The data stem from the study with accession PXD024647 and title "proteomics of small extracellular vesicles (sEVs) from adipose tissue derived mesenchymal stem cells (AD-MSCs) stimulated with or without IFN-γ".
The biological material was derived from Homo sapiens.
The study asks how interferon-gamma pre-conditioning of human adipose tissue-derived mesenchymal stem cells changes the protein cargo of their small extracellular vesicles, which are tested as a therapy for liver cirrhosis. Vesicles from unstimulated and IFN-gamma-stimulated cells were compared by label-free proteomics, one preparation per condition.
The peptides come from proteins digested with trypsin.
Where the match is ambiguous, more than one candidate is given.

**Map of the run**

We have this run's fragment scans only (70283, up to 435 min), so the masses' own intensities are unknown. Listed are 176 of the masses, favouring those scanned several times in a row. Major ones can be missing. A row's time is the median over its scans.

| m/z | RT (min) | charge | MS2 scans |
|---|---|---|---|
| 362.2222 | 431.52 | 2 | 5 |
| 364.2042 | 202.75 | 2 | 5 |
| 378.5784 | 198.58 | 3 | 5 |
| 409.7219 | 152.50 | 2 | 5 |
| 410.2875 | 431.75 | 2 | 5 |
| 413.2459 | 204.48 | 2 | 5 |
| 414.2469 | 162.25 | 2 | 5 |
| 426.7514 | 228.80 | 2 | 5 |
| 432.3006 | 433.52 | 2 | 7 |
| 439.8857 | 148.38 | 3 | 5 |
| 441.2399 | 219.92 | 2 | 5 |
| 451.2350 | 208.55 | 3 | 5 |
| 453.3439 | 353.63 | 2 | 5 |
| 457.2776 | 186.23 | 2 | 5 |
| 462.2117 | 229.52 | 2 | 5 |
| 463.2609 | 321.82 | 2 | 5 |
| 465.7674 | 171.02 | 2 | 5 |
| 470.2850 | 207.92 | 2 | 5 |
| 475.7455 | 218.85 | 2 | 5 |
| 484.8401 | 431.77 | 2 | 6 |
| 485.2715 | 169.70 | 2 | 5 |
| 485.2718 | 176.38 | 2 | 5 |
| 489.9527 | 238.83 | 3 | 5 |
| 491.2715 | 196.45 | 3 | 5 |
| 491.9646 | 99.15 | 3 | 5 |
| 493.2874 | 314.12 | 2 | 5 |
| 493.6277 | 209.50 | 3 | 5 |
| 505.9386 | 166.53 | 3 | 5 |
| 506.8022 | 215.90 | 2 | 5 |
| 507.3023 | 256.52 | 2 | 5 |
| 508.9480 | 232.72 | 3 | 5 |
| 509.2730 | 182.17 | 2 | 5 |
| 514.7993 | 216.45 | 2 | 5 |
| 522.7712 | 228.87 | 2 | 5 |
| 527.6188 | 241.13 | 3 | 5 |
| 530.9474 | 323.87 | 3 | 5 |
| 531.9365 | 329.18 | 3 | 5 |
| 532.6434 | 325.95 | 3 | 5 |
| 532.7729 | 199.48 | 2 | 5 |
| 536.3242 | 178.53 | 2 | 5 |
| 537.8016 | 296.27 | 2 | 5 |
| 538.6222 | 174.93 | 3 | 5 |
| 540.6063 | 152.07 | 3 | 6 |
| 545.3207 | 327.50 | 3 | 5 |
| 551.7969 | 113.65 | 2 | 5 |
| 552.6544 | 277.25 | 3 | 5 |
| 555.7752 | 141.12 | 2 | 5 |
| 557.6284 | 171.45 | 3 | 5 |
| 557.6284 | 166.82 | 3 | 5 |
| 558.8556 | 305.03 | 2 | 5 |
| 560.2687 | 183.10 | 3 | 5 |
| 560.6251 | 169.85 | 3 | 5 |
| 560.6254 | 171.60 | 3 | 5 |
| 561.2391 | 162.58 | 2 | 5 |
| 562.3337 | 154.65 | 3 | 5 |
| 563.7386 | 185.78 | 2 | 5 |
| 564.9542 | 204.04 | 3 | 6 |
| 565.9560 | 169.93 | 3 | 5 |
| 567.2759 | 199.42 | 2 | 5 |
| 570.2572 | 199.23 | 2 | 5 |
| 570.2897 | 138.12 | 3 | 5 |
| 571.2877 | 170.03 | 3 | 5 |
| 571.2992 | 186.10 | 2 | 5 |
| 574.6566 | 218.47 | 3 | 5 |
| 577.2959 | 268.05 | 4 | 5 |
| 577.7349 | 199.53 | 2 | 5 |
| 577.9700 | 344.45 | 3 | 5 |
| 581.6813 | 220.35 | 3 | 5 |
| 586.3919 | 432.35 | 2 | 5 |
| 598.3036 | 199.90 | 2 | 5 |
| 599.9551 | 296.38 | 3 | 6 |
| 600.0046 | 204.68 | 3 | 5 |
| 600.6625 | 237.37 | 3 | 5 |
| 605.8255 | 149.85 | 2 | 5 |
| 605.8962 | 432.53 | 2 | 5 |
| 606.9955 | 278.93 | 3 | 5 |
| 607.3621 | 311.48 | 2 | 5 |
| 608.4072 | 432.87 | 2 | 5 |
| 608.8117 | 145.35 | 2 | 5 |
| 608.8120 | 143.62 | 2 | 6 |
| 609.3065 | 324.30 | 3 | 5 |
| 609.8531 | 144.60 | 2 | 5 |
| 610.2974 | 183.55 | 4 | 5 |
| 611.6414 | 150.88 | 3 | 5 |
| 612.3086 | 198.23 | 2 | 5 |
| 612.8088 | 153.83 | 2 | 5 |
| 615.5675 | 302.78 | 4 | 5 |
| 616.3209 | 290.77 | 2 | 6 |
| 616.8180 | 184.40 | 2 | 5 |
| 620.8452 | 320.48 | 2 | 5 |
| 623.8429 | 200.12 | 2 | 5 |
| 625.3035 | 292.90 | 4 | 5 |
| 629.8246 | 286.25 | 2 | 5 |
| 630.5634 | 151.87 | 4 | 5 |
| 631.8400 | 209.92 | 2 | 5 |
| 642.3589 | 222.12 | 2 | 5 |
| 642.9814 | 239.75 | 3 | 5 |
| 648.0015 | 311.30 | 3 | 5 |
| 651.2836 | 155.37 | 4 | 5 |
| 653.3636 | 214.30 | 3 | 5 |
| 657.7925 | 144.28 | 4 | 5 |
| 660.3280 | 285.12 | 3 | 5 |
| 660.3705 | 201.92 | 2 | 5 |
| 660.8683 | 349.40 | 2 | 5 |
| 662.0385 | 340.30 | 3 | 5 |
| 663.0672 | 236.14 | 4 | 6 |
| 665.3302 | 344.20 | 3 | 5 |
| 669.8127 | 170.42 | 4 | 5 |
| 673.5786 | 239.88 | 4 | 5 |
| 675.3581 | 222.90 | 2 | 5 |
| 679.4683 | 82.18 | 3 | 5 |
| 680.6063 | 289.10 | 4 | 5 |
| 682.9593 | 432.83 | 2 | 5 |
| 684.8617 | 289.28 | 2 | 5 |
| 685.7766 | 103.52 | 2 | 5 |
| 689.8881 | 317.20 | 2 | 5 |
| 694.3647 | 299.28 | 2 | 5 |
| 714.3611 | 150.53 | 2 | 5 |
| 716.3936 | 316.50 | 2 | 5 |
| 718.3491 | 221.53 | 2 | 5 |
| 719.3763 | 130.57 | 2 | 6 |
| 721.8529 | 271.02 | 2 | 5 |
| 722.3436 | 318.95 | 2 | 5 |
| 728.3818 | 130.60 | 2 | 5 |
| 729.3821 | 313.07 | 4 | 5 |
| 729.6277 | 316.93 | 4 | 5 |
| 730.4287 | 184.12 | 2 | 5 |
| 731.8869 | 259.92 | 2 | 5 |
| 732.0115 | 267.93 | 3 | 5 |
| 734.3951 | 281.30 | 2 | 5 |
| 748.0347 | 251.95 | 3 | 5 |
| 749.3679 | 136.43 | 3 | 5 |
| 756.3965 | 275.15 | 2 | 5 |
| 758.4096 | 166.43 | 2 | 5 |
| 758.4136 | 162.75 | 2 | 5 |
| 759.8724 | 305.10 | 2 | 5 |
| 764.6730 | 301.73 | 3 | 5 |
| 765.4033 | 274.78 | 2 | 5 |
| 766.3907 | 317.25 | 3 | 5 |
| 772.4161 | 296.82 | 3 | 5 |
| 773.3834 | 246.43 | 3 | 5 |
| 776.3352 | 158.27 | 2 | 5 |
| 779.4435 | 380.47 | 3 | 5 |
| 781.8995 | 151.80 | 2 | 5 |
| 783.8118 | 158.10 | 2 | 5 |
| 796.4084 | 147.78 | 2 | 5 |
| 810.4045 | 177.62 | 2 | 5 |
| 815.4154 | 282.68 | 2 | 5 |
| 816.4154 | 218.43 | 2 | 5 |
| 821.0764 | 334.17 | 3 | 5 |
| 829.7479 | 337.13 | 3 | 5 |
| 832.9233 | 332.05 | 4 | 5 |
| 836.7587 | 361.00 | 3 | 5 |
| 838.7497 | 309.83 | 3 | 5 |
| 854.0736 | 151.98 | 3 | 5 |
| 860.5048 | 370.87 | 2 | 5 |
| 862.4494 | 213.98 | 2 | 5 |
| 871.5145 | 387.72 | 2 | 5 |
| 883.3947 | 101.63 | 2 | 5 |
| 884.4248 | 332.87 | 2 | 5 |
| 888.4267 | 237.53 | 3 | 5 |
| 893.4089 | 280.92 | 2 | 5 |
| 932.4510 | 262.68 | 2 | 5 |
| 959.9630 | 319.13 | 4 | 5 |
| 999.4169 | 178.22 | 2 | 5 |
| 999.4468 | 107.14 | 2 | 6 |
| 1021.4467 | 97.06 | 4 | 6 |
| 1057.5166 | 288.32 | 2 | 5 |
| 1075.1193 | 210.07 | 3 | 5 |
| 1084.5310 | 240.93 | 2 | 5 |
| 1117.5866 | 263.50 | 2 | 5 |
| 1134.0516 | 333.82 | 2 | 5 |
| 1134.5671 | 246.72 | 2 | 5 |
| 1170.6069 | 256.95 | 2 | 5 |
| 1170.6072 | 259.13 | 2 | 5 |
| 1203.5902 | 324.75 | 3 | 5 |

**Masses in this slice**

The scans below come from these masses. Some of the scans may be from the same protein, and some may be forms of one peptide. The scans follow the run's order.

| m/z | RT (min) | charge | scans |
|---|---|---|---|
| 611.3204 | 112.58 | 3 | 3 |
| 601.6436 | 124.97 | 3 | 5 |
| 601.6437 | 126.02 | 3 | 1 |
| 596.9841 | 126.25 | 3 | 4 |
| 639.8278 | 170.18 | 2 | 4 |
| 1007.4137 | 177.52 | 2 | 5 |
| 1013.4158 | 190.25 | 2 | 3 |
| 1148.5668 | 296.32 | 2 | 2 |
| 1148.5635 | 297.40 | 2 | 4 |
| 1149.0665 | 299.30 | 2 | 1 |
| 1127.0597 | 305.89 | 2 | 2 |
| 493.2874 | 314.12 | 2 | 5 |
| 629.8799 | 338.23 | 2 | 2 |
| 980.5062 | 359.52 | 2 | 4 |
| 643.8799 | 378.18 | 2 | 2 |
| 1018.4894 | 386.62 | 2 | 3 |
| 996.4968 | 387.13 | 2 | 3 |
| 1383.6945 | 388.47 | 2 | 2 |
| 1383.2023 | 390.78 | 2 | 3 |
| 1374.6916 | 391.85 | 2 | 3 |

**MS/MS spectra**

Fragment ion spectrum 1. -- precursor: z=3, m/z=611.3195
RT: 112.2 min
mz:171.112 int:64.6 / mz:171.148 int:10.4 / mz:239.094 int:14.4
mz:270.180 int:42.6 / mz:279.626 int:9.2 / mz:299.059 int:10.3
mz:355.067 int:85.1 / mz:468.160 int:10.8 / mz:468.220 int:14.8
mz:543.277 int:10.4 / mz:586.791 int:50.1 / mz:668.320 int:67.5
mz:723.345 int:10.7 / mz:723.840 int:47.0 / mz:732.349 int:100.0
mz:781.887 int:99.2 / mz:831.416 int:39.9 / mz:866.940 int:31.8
Best match: VAVVQYSGTGQQRPE(+57.02)R
How sure: very weak
Annotation: 543.277 y9++, 586.791 y10++, 668.320 y11++, 732.349 y12++, 781.887 y13++, 831.416 y14++, 866.940 y15++, 171.112 b2, 270.180 b3, 723.345 y12-H2O++, 723.840 y12-NH3++

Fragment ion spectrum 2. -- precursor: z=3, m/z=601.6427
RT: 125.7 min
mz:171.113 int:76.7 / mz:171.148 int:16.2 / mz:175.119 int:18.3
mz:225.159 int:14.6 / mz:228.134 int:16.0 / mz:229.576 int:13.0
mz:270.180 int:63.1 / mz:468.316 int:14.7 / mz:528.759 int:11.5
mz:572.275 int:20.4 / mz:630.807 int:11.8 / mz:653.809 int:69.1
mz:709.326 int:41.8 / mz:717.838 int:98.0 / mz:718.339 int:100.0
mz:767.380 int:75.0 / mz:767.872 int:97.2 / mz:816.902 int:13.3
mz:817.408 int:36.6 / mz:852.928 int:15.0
Best match: VAVVQYSGT(+27.99)GQQRPER
How sure: very weak
Not ruled out: VAVVQYS(+27.99)GTGQQRPER (very weak)
Annotation, taking the likeliest candidate: 175.119 y1, 528.759 y9++, 572.275 y10++, 653.809 y11++, 717.838 y12++, 767.380 y13++, 816.902 y14++, 171.113 b2, 270.180 b3, 709.326 y12-NH3++, 228.134 internal-VQ, 718.339 y12++ 13C

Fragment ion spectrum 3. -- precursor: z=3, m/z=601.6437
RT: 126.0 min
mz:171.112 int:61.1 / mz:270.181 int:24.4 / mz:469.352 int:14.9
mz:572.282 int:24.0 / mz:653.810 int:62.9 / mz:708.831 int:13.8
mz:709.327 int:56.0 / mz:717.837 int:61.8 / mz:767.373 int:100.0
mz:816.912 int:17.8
Best match: VAVVQYS(+27.99)GTGQQRPER
How sure: very weak
Not ruled out: VAVVQYSGT(+27.99)GQQRPER (very weak)
Annotation, taking the likeliest candidate: 572.282 y10++, 653.810 y11++, 717.837 y12++, 767.373 y13++, 816.912 y14++, 171.112 b2, 270.181 b3, 708.831 y12-H2O++, 709.327 y12-NH3++

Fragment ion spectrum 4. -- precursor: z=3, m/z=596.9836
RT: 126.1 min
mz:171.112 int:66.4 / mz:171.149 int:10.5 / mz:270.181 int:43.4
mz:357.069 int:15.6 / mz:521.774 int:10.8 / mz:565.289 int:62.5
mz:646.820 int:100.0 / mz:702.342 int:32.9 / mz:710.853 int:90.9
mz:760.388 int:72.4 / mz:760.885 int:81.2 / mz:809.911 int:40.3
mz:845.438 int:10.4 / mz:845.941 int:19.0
Best match: VAVVQYSGTGQQRPE(+14.02)R
How sure: very weak
Not ruled out: VAVVQYSGTGQQR(+14.02)PER (very weak)
Annotation, taking the likeliest candidate: 521.774 y9++, 565.289 y10++, 646.820 y11++, 710.853 y12++, 760.388 y13++, 809.911 y14++, 845.438 y15++, 171.112 b2, 270.181 b3, 702.342 y12-NH3++, 760.885 y13++ 13C, 845.941 y15++ 13C

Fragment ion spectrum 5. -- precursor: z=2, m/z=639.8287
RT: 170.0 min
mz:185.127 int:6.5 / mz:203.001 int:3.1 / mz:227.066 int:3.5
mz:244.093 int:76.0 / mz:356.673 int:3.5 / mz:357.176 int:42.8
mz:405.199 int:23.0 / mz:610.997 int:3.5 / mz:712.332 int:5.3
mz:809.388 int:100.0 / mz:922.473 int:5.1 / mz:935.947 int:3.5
Best match: DQLLPPS(+27.99)PNNR
How sure: very weak
Annotation: 712.332 y6, 356.673 y6++, 809.388 y7, 405.199 y7++, 922.473 y8, 244.093 b2, 357.176 b3, 227.066 b2-NH3

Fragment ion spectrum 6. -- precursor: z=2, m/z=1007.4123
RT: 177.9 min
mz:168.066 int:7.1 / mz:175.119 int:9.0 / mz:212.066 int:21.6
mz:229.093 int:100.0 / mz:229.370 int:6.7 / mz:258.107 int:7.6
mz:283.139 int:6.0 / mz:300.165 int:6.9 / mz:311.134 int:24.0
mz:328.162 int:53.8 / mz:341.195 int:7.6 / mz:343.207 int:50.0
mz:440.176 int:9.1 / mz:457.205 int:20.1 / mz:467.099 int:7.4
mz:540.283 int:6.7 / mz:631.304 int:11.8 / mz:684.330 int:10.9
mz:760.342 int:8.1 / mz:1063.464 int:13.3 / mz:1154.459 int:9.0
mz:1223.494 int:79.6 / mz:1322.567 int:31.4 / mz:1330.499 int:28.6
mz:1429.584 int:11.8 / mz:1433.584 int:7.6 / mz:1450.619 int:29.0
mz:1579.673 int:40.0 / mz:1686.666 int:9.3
Best match: unknown

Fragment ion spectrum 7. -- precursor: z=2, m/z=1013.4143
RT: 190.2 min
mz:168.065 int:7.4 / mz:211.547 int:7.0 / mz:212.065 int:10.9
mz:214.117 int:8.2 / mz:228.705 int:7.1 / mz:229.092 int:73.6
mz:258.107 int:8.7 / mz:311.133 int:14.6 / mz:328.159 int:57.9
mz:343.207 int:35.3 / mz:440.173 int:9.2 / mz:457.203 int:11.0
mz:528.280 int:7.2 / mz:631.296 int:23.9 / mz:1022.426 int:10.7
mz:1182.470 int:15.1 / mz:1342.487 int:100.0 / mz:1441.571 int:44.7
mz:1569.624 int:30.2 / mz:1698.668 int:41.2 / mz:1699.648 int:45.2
Best match: NNVEQVC(+57.02)C(+57.02)S(+27.99)FEC(+57.02)QPAR
How sure: strong
Annotation: 343.207 y3, 631.296 y5, 1022.426 y8, 1182.470 y9, 1342.487 y10, 1441.571 y11, 1569.624 y12, 1698.668 y13, 229.092 b2, 328.159 b3, 457.203 b4, 212.065 b2-NH3, 311.133 b3-NH3, 440.173 b4-NH3, 214.117 internal-NV, 258.107 internal-EQ

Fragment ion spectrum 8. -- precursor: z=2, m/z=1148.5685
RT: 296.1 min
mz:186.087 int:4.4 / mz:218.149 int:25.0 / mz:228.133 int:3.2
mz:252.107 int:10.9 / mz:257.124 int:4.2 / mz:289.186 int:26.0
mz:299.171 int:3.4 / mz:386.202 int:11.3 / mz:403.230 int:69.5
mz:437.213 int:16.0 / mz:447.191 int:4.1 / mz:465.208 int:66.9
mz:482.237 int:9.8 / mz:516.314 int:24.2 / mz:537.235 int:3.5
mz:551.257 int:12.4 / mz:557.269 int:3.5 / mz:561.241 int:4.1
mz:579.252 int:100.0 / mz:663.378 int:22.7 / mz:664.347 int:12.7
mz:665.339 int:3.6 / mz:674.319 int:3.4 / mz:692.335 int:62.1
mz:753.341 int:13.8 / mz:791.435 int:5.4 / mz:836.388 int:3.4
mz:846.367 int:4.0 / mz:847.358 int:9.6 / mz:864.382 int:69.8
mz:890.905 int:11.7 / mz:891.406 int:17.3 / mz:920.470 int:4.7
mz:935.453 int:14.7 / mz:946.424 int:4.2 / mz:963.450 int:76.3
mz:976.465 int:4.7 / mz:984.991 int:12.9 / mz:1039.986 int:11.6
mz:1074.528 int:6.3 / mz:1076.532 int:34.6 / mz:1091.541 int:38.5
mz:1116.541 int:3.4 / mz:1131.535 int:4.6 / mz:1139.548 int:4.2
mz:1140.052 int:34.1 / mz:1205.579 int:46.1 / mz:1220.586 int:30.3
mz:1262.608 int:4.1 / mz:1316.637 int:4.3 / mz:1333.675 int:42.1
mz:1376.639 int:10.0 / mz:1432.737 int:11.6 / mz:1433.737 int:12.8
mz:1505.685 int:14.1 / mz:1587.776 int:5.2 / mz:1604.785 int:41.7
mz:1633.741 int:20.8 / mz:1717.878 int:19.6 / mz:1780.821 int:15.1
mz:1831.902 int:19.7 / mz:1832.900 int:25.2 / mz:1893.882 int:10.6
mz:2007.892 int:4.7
Best match: not identified

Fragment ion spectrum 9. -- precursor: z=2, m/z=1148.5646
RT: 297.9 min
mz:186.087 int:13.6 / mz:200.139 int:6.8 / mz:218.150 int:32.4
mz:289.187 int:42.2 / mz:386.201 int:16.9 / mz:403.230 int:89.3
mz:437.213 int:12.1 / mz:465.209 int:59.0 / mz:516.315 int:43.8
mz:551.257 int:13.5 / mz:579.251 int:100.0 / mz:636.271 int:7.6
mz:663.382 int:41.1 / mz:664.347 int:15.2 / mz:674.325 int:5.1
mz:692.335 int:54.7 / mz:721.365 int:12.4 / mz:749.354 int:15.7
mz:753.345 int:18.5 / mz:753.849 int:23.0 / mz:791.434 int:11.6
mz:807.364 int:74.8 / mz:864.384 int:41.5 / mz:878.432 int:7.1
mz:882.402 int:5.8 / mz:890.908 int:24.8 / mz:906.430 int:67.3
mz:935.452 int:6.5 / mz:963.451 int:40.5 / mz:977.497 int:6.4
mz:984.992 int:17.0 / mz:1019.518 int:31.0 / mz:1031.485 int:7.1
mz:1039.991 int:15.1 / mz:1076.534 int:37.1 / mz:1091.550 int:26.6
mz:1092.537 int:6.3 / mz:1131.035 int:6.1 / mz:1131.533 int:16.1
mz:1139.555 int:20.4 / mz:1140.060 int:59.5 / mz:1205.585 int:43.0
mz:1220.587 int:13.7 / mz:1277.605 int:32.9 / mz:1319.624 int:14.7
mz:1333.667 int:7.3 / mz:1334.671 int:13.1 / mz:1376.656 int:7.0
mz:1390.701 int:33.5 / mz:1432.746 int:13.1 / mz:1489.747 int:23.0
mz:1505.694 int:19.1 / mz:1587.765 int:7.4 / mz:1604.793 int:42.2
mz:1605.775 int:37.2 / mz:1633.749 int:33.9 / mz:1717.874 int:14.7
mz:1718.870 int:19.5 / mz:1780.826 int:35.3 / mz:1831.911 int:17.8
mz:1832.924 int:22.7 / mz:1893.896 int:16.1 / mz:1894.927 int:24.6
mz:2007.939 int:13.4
Best match: unknown

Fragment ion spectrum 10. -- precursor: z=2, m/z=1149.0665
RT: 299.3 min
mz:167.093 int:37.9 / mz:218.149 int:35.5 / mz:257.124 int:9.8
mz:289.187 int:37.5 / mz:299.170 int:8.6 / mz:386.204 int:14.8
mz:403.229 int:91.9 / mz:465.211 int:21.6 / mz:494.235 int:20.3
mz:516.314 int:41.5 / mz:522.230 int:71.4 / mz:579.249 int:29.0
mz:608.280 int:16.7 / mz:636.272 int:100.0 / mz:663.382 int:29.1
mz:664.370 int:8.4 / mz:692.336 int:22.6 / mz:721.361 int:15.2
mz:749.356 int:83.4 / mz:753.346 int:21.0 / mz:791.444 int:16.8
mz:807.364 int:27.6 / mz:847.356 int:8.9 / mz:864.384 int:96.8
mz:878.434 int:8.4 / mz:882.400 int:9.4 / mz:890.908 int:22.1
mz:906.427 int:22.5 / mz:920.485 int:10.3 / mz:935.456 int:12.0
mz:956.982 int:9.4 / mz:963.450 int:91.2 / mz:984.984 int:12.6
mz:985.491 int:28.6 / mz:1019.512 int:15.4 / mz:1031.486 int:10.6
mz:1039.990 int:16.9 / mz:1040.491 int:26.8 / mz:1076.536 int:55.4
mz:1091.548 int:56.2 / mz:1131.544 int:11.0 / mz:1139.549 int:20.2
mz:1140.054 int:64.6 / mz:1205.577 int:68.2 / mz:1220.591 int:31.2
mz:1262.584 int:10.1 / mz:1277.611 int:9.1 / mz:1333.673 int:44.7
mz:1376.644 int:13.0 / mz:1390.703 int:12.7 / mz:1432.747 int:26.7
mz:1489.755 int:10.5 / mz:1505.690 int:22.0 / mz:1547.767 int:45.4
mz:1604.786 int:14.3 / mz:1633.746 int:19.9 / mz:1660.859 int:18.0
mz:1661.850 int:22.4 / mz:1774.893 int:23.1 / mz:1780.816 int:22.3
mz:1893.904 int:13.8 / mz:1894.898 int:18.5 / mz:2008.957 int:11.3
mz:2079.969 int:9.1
Best match: unknown

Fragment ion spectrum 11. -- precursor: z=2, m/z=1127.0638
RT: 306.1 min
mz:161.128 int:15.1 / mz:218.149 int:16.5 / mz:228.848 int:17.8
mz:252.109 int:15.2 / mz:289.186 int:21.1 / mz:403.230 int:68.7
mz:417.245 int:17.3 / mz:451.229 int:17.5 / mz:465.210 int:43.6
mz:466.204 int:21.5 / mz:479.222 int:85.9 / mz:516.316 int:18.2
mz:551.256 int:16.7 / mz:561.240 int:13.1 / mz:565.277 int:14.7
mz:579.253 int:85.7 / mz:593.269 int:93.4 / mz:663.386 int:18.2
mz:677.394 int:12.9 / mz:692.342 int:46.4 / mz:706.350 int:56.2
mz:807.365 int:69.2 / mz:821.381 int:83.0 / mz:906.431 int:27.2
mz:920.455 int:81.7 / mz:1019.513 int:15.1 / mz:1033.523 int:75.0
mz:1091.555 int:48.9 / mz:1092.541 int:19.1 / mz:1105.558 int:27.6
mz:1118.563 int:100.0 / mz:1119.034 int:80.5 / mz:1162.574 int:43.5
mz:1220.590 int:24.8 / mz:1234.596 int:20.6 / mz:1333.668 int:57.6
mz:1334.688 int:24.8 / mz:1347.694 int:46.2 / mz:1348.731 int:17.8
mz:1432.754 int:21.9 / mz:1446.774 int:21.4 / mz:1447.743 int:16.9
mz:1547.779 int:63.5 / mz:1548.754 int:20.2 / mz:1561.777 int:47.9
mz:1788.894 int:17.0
Best match: (+27.99)-LGEHNIEVLEGNEQFINAAK
How sure: strong
Annotation: 218.149 y2, 289.186 y3, 403.230 y4, 516.316 y5, 663.386 y6, 1091.555 y10, 1220.590 y11, 1333.668 y12, 1432.754 y13, 1561.777 y14, 1788.894 y16, 465.210 b4, 579.253 b5, 692.342 b6, 821.381 b7, 920.455 b8, 1033.523 b9, 1162.574 b10, 1019.513 y18-NH3++, 561.240 b5-H2O, 551.256 a5, 1118.563 parent-NH3++, 252.109 internal-HN

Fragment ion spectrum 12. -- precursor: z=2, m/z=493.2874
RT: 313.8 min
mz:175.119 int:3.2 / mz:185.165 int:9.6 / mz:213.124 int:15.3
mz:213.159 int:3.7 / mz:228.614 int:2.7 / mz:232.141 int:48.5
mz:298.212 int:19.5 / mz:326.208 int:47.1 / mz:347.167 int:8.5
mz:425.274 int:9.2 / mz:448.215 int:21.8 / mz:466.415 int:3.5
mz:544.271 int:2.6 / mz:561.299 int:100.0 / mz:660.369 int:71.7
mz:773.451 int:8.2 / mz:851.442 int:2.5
Best match: (+27.99)-IALVITDGR
How sure: strong
Annotation: 175.119 y1, 232.141 y2, 347.167 y3, 448.215 y4, 561.299 y5, 660.369 y6, 773.451 y7, 213.124 b2, 326.208 b3, 425.274 b4, 544.271 y5-NH3, 298.212 a3, 185.165 internal-LV-CO, 213.159 internal-LV

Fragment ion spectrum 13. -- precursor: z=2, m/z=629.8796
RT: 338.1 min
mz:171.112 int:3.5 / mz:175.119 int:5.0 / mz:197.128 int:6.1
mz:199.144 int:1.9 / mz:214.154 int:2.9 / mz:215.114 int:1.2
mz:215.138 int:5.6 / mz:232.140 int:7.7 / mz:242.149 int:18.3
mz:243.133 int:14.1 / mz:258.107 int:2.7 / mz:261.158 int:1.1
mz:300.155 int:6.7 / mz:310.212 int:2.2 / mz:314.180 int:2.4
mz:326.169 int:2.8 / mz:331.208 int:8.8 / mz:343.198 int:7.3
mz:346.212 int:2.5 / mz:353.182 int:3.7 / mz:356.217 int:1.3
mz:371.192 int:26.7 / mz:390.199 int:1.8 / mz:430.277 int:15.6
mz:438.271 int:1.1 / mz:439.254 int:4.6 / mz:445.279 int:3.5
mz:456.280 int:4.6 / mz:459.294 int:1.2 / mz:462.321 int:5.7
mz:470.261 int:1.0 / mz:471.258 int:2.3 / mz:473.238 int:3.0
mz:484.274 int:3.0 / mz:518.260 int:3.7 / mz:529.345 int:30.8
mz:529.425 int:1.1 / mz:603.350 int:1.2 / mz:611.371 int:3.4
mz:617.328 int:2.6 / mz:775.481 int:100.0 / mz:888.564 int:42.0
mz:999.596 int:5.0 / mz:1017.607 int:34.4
Best match: AGIEIFVVVVGR
How sure: very strong
Annotation: 175.119 y1, 232.140 y2, 331.208 y3, 430.277 y4, 529.345 y5, 775.481 y7, 888.564 y8, 1017.607 y9, 242.149 b3, 371.192 b4, 484.274 b5, 215.114 y2-NH3, 314.180 y3-NH3, 999.596 y9-H2O, 353.182 b4-H2O, 214.154 a3, 343.198 a4, 456.280 a5, 171.112 internal-GI, 199.144 internal-VV, 215.138 internal-IE-CO, 243.133 internal-IE, 261.158 internal-IF, 300.155 internal-GIE, 346.212 internal-FVV, 356.217 internal-IEI, 390.199 internal-EIF, 445.279 internal-FVVV, 459.294 internal-IFVV

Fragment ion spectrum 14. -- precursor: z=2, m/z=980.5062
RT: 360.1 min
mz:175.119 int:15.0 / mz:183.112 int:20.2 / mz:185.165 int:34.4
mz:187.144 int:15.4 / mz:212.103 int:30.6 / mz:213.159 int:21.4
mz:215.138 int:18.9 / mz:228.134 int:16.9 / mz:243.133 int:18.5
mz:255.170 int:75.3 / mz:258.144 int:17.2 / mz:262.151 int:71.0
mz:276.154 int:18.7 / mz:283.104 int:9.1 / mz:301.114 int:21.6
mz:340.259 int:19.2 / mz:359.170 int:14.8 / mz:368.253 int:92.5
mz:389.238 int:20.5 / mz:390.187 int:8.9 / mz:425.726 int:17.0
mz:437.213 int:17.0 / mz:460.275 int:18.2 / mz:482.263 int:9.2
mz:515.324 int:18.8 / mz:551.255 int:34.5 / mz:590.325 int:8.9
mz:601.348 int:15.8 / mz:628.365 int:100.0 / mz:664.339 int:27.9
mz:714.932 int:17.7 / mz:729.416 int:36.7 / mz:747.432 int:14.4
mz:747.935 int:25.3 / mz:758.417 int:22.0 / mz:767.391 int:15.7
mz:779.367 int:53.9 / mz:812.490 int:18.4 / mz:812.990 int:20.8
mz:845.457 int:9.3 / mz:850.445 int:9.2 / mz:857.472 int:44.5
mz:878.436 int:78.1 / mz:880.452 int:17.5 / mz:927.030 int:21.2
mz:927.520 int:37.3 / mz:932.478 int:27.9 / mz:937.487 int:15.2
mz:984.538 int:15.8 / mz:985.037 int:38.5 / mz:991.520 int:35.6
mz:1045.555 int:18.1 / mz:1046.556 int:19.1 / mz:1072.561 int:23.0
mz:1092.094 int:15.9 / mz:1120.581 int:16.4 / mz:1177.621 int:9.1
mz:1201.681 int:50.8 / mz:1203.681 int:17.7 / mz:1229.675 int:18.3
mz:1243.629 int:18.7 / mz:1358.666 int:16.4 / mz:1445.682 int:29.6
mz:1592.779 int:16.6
Best match: (+27.99)-LLLFSDGNSQGATPAAIEK
How sure: strong
Annotation: 276.154 y2, 389.238 y3, 460.275 y4, 628.365 y6, 729.416 y7, 857.472 y9, 1072.561 y11, 1243.629 y13, 1358.666 y14, 1445.682 y15, 255.170 b2, 368.253 b3, 515.324 b4, 258.144 y2-H2O, 340.259 a3, 482.263 internal-PAAIE

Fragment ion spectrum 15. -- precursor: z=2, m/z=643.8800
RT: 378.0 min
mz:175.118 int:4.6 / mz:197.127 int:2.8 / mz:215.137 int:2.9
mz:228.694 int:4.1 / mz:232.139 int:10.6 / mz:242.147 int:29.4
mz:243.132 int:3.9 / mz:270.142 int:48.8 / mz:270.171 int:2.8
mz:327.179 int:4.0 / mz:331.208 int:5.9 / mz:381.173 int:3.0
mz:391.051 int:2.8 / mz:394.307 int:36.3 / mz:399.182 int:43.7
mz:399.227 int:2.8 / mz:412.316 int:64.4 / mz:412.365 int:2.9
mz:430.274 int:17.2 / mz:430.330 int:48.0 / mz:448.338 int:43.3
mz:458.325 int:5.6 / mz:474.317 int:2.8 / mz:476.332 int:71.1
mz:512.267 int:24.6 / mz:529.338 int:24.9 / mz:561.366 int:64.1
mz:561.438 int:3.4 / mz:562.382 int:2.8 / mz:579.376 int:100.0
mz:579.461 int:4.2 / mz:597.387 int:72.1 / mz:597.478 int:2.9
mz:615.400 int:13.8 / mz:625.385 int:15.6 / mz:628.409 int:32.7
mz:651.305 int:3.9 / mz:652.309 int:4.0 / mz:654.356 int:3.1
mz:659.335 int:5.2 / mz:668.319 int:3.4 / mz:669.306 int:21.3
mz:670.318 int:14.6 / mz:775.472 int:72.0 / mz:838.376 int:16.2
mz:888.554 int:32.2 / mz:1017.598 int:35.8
Compared with scan 13, this peptide measures about 28.00 Da heavier. Shared peaks include that scan's y1, y2, y3, y4, y5, y7, y8 and y9. Shifted by that mass: scan 13's b3 to 270.142, b4 to 399.182, b5 to 512.267.
Best match: (+27.99)-AGIEIFVVVVGR
How sure: strong
Annotation: 175.118 y1, 232.139 y2, 331.208 y3, 430.274 y4, 529.338 y5, 628.409 y6, 775.472 y7, 888.554 y8, 1017.598 y9, 270.142 b3, 399.182 b4, 512.267 b5, 659.335 b6, 381.173 b4-H2O, 242.147 a3

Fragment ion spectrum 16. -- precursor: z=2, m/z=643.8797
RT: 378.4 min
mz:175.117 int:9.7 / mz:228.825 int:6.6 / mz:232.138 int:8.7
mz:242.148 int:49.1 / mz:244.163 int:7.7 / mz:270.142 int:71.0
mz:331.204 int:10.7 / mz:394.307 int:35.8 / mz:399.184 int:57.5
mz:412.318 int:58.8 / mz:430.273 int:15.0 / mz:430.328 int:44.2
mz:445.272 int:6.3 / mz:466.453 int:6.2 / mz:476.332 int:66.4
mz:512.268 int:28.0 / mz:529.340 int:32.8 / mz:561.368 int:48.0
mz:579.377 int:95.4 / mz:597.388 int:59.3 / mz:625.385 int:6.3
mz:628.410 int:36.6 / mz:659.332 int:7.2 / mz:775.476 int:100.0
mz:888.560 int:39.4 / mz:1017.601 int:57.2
The same precursor as scan 15 and at about the same time. The peaks in common include that scan's y2, y3, y4, y5, y6, y7, y8 and y9.
Best match: (+27.99)-AGIEIFVVVVGR
How sure: strong
Annotation: 175.117 y1, 232.138 y2, 331.204 y3, 430.273 y4, 529.340 y5, 628.410 y6, 775.476 y7, 888.560 y8, 1017.601 y9, 270.142 b3, 399.184 b4, 512.268 b5, 659.332 b6, 242.148 a3

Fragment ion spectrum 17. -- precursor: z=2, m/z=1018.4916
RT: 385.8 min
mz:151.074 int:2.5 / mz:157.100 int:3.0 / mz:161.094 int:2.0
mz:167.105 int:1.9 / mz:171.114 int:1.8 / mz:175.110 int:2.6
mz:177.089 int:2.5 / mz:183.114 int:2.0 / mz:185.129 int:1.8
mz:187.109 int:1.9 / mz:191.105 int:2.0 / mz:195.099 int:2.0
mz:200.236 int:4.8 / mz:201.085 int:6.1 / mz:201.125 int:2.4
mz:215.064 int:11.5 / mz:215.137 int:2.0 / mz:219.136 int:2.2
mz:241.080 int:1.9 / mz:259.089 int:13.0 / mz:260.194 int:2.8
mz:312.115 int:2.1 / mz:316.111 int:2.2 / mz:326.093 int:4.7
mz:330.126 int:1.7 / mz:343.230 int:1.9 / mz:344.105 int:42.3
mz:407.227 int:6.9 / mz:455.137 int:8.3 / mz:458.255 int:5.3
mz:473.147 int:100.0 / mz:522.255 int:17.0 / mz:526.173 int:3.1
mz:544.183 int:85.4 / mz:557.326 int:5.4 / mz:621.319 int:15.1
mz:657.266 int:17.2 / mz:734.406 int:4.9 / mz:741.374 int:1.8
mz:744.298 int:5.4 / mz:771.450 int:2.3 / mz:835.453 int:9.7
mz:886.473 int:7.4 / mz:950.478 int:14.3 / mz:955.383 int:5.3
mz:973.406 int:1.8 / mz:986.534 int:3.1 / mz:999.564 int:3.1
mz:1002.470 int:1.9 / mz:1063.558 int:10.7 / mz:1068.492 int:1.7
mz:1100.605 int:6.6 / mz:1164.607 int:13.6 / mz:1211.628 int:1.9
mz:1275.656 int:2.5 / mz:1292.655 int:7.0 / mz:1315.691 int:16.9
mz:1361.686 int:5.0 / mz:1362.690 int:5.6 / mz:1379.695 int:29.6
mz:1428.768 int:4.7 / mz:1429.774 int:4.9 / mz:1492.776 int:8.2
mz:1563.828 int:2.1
Best match: (+27.99)-DAEEAISQTIDTIVDM(+15.99)IK
How sure: strong
Annotation: 260.194 y2, 407.227 y3, 522.255 y4, 621.319 y5, 734.406 y6, 835.453 y7, 950.478 y8, 1063.558 y9, 1164.607 y10, 1292.655 y11, 1379.695 y12, 1492.776 y13, 1563.828 y14, 215.064 b2, 344.105 b3, 473.147 b4, 544.183 b5, 657.266 b6, 744.298 b7, 973.406 b9, 343.230 y3-CH4SO, 458.255 y4-CH4SO, 557.326 y5-CH4SO, 771.450 y7-CH4SO, 886.473 y8-CH4SO, 999.564 y9-CH4SO, 1100.605 y10-CH4SO, 1315.691 y12-CH4SO, 1361.686 y12-H2O, 326.093 b3-H2O, 455.137 b4-H2O, 526.173 b5-H2O, 955.383 b9-H2O, 316.111 a3, 185.129 internal-AI, 201.085 internal-AE, 215.137 internal-TI, 241.080 internal-EE-H2O, 259.089 internal-EE, 312.115 internal-AEE-H2O, 330.126 internal-AEE, 1362.690 y12-H2O 13C

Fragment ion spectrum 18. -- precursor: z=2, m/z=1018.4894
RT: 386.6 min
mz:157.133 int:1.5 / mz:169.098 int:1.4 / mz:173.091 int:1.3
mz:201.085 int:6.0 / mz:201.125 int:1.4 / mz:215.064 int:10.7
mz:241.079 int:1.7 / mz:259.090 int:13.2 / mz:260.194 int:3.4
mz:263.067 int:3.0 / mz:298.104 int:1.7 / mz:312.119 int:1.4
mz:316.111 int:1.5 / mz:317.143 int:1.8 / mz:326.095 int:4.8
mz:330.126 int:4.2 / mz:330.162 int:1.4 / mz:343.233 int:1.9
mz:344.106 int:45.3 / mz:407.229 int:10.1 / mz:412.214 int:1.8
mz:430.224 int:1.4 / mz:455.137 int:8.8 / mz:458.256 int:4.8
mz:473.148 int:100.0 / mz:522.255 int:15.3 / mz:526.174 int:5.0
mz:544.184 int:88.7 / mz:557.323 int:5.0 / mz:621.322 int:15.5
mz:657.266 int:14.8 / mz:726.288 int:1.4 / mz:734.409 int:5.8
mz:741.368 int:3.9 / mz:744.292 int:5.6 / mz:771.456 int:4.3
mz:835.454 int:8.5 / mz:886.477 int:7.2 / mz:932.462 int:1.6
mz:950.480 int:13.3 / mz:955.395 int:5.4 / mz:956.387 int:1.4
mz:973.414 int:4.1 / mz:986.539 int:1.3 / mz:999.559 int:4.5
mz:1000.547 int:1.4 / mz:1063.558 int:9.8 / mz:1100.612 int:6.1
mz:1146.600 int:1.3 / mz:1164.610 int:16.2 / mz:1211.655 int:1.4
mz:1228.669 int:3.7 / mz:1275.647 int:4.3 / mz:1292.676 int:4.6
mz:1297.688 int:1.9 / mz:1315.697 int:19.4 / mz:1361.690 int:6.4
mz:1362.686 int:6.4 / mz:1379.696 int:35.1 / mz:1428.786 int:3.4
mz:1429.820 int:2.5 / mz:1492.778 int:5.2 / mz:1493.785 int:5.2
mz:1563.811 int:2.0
Same precursor as scan 17. Recurring here: that scan's y7, y8, y9, y10, y11, y12, y13 and y14.
Best match: (+27.99)-DAEEAISQTIDTIVDM(+15.99)IK
How sure: strong
Annotation: 260.194 y2, 407.229 y3, 522.255 y4, 621.322 y5, 734.409 y6, 835.454 y7, 950.480 y8, 1063.558 y9, 1164.610 y10, 1292.676 y11, 1379.696 y12, 1492.778 y13, 1563.811 y14, 215.064 b2, 344.106 b3, 473.148 b4, 544.184 b5, 657.266 b6, 744.292 b7, 973.414 b9, 343.233 y3-CH4SO, 458.256 y4-CH4SO, 557.323 y5-CH4SO, 771.456 y7-CH4SO, 886.477 y8-CH4SO, 932.462 y8-H2O, 999.559 y9-CH4SO, 1100.612 y10-CH4SO, 1146.600 y10-H2O, 1228.669 y11-CH4SO, 1275.647 y11-NH3, 1315.697 y12-CH4SO, 1361.690 y12-H2O, 1362.686 y12-NH3, 1428.786 y13-CH4SO, 326.095 b3-H2O, 455.137 b4-H2O, 526.174 b5-H2O, 726.288 b7-H2O, 955.395 b9-H2O, 956.387 b9-NH3, 316.111 a3, 173.091 internal-AE-CO, 201.085 internal-AE, 241.079 internal-EE-H2O, 259.090 internal-EE, 263.067 internal-DM(+15.99), 312.119 internal-AEE-H2O, 317.143 internal-SQT, 330.126 internal-AEE, 330.162 internal-TID, 430.224 internal-ISQT, 1493.785 y13 13C

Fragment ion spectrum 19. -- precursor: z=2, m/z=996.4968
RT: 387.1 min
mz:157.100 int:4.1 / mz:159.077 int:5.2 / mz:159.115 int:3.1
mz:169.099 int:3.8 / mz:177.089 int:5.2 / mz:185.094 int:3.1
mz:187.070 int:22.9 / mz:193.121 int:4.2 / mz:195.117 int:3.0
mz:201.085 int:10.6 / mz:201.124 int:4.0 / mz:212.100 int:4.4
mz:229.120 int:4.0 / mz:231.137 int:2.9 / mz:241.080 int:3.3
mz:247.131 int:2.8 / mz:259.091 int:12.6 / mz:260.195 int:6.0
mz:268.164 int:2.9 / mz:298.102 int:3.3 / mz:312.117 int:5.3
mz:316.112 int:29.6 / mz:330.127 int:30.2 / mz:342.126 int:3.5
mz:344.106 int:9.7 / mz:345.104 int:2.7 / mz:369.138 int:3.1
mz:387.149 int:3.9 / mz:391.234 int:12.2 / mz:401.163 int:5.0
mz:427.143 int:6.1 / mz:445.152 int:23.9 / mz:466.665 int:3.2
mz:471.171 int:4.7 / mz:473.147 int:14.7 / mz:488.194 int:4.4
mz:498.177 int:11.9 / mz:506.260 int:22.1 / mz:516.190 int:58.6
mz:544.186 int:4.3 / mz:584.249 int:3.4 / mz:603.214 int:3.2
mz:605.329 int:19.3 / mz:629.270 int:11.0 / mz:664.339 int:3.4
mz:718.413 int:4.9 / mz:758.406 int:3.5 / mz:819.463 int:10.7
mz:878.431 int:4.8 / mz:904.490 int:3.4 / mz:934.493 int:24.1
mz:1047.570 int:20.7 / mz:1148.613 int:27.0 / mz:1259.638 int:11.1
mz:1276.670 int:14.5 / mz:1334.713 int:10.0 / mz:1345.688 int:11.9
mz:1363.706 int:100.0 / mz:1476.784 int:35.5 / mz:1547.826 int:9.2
Best match: DAEEAISQTIDTIVDMIK
How sure: very strong
Annotation: 260.195 y2, 391.234 y3, 506.260 y4, 605.329 y5, 718.413 y6, 819.463 y7, 934.493 y8, 1047.570 y9, 1148.613 y10, 1276.670 y11, 1363.706 y12, 1476.784 y13, 1547.826 y14, 187.070 b2, 316.112 b3, 445.152 b4, 516.190 b5, 629.270 b6, 1259.638 y11-NH3, 1345.688 y12-H2O, 298.102 b3-H2O, 427.143 b4-H2O, 498.177 b5-H2O, 159.077 a2, 488.194 a5, 201.085 internal-AE, 241.080 internal-EE-H2O, 259.091 internal-EE, 312.117 internal-AEE-H2O, 330.127 internal-AEE, 401.163 internal-AEEA

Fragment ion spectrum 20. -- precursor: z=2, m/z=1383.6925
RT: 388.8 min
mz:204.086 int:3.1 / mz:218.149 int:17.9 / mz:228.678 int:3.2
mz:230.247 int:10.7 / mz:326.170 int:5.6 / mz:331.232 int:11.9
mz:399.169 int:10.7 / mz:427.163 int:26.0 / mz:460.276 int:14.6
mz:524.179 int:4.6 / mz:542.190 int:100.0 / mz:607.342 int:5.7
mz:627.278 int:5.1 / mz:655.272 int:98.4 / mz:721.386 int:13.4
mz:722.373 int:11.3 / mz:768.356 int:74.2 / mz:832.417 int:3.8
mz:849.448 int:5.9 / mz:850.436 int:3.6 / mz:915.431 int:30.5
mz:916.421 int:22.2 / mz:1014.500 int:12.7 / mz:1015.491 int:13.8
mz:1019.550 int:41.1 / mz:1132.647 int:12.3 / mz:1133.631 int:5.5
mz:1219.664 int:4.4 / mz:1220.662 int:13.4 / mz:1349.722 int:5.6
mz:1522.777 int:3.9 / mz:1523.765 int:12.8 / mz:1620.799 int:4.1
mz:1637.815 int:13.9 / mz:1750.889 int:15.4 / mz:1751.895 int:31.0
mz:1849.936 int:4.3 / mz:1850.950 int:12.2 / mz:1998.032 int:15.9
Best match: C(+57.02)GPIDLLFVLDSSESIGLQNFEIAK at M+1
How sure: very weak
Not ruled out: C(+57.02)GPIDLLFVLDSSESIGLQN(+0.98)FEIAK (very weak); C(+57.02)GPIDLLFVLDSSESIGLQ(+0.98)NFEIAK (very weak)
Annotation, taking the likeliest candidate: 218.149 y2, 331.232 y3, 460.276 y4, 607.342 y5, 721.386 y6, 849.448 y7, 1019.550 y9, 1132.647 y10, 1219.664 y11, 1522.777 y14, 1637.815 y15, 1750.889 y16, 1849.936 y17, 832.417 y7-NH3, 1620.799 y15-NH3, 326.170 internal-PID, 1220.662 y11 13C, 1751.895 y16 13C, 1850.950 y17 13C

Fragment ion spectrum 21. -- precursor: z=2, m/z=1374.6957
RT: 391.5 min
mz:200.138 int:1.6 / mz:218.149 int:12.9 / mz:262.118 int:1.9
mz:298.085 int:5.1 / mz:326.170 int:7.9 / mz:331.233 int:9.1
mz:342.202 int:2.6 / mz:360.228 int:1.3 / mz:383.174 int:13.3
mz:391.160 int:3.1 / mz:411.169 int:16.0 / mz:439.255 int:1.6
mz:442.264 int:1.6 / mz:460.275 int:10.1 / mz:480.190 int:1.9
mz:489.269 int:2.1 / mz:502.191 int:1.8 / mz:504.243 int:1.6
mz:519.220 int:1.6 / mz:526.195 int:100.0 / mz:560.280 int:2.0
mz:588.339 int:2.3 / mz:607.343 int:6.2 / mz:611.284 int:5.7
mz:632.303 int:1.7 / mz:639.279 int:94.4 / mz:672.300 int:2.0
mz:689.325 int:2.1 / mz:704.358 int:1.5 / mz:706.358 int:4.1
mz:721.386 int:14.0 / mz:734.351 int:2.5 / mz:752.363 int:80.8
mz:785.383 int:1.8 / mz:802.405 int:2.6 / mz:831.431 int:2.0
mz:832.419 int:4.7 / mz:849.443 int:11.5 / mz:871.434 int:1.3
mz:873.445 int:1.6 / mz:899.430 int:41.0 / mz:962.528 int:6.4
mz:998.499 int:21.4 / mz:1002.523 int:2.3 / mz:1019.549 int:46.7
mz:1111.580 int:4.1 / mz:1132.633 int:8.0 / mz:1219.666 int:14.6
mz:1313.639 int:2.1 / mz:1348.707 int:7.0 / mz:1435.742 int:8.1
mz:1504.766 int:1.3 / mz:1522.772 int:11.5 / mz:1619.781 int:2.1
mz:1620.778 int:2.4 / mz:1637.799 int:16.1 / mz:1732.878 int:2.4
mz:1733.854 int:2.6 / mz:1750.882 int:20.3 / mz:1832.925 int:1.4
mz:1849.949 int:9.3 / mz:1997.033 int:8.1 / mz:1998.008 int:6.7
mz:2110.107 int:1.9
Best match: C(+39.99)GPIDLLFVLDSSESIGLQNFEIAK
How sure: moderate
Annotation: 218.149 y2, 331.233 y3, 460.275 y4, 607.343 y5, 721.386 y6, 849.443 y7, 962.528 y8, 1019.549 y9, 1132.633 y10, 1219.666 y11, 1348.707 y12, 1435.742 y13, 1522.772 y14, 1637.799 y15, 1750.882 y16, 1849.949 y17, 1997.033 y18, 2110.107 y19, 298.085 b3, 411.169 b4, 526.195 b5, 639.279 b6, 752.363 b7, 899.430 b8, 998.499 b9, 1111.580 b10, 1313.639 b12, 200.138 y2-H2O, 442.264 y4-H2O, 704.358 y6-NH3, 831.431 y7-H2O, 832.419 y7-NH3, 1002.523 y9-NH3, 1504.766 y14-H2O, 1619.781 y15-H2O, 1620.778 y15-NH3, 1732.878 y16-H2O, 1733.854 y16-NH3, 1832.925 y17-NH3, 734.351 b7-H2O, 383.174 a4, 611.284 a6, 871.434 a8, 262.118 internal-NF, 326.170 internal-PID, 342.202 internal-IDL, 360.228 internal-LFV, 391.160 internal-NFE, 439.255 internal-PIDL, 489.269 internal-DLLF, 504.243 internal-NFEI, 519.220 internal-QNFE

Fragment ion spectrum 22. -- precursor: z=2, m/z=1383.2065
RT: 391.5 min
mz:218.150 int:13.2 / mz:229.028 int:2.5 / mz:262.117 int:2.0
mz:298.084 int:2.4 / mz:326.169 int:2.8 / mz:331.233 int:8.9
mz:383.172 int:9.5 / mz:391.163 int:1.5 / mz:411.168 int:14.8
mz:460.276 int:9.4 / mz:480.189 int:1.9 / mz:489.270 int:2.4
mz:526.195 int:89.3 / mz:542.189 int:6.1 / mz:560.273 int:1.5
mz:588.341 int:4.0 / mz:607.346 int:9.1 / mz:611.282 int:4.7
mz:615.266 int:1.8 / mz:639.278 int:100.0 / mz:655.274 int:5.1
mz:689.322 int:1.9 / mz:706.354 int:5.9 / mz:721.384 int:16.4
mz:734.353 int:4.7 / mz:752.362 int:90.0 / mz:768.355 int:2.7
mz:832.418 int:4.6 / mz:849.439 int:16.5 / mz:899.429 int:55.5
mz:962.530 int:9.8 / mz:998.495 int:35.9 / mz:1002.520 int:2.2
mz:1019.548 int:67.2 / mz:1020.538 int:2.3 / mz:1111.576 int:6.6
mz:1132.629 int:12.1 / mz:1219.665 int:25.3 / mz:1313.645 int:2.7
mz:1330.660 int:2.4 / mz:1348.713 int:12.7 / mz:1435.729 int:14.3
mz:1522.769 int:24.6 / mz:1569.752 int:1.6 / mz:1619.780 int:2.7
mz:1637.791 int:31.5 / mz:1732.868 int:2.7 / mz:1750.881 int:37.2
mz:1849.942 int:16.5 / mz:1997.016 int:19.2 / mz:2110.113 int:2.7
Best match: C(+57.02)GPIDLLFVLDSSESIGLQNFEIAK
How sure: very strong
Annotation: 218.150 y2, 331.233 y3, 460.276 y4, 607.346 y5, 721.384 y6, 849.439 y7, 962.530 y8, 1019.548 y9, 1132.629 y10, 1219.665 y11, 1348.713 y12, 1435.729 y13, 1522.769 y14, 1637.791 y15, 1750.881 y16, 1849.942 y17, 1997.016 y18, 2110.113 y19, 1330.660 b12, 832.418 y7-NH3, 1002.520 y9-NH3, 1619.780 y15-H2O, 1732.868 y16-H2O, 262.117 internal-NF, 326.169 internal-PID, 391.163 internal-NFE, 489.270 internal-DLLF

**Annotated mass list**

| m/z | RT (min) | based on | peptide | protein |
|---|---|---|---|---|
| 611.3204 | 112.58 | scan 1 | VAVVQYSGTGQQRPE(+57.02)R (only a guess) | COL6A1, if the peptide is right |
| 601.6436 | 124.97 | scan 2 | VAVVQYSGT(+27.99)GQQRPER (only a guess) | COL6A1, if the peptide is right |
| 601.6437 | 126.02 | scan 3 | VAVVQYS(+27.99)GTGQQRPER (only a guess) | COL6A1, if the peptide is right |
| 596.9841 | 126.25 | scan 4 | VAVVQYSGTGQQRPE(+14.02)R (only a guess) | COL6A1, if the peptide is right |
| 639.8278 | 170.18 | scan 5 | DQLLPPS(+27.99)PNNR (only a guess) | COL6A1, if the peptide is right |
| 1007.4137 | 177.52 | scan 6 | unknown | - |
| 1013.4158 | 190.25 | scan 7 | NNVEQVC(+57.02)C(+57.02)S(+27.99)FEC(+57.02)QPAR | COL6A1 |
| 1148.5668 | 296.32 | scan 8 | unknown | - |
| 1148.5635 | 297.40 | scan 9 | unknown | - |
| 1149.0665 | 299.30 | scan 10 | unknown | - |
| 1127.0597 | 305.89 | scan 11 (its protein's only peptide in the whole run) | (+27.99)-LGEHNIEVLEGNEQFINAAK | PRSS1 (or a close relative) (rests on one peptide) |
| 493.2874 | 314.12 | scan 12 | (+27.99)-IALVITDGR | COL6A1 |
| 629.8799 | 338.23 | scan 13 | AGIEIFVVVVGR | COL6A1 |
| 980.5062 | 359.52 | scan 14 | (+27.99)-LLLFSDGNSQGATPAAIEK | COL6A1 |
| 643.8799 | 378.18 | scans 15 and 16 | (+27.99)-AGIEIFVVVVGR | COL6A1 |
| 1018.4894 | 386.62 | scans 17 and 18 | (+27.99)-DAEEAISQTIDTIVDM(+15.99)IK | COL6A1 |
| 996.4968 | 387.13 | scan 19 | DAEEAISQTIDTIVDMIK | COL6A1 |
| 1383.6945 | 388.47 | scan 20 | C(+57.02)GPIDLLFVLDSSESIGLQNFEIAK at M+1 (only a guess) | COL6A1, if the peptide is right |
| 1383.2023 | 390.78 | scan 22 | C(+57.02)GPIDLLFVLDSSESIGLQNFEIAK | COL6A1 |
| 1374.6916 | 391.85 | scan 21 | C(+39.99)GPIDLLFVLDSSESIGLQNFEIAK (uncertain) | COL6A1, if the peptide is right |

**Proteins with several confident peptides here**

- Scans 7, 12, 13, 14, 15, 16, 17, 18, 19 and 22: 6 peptides of Collagen alpha-1(VI) chain (COL6A1, P12109). These scans cover residues 223-256, 611-635, 723-731, 939-957 and 965-976 of its 1028 residues. Scans 1, 2, 3, 4, 5, 20 and 21 may belong here too.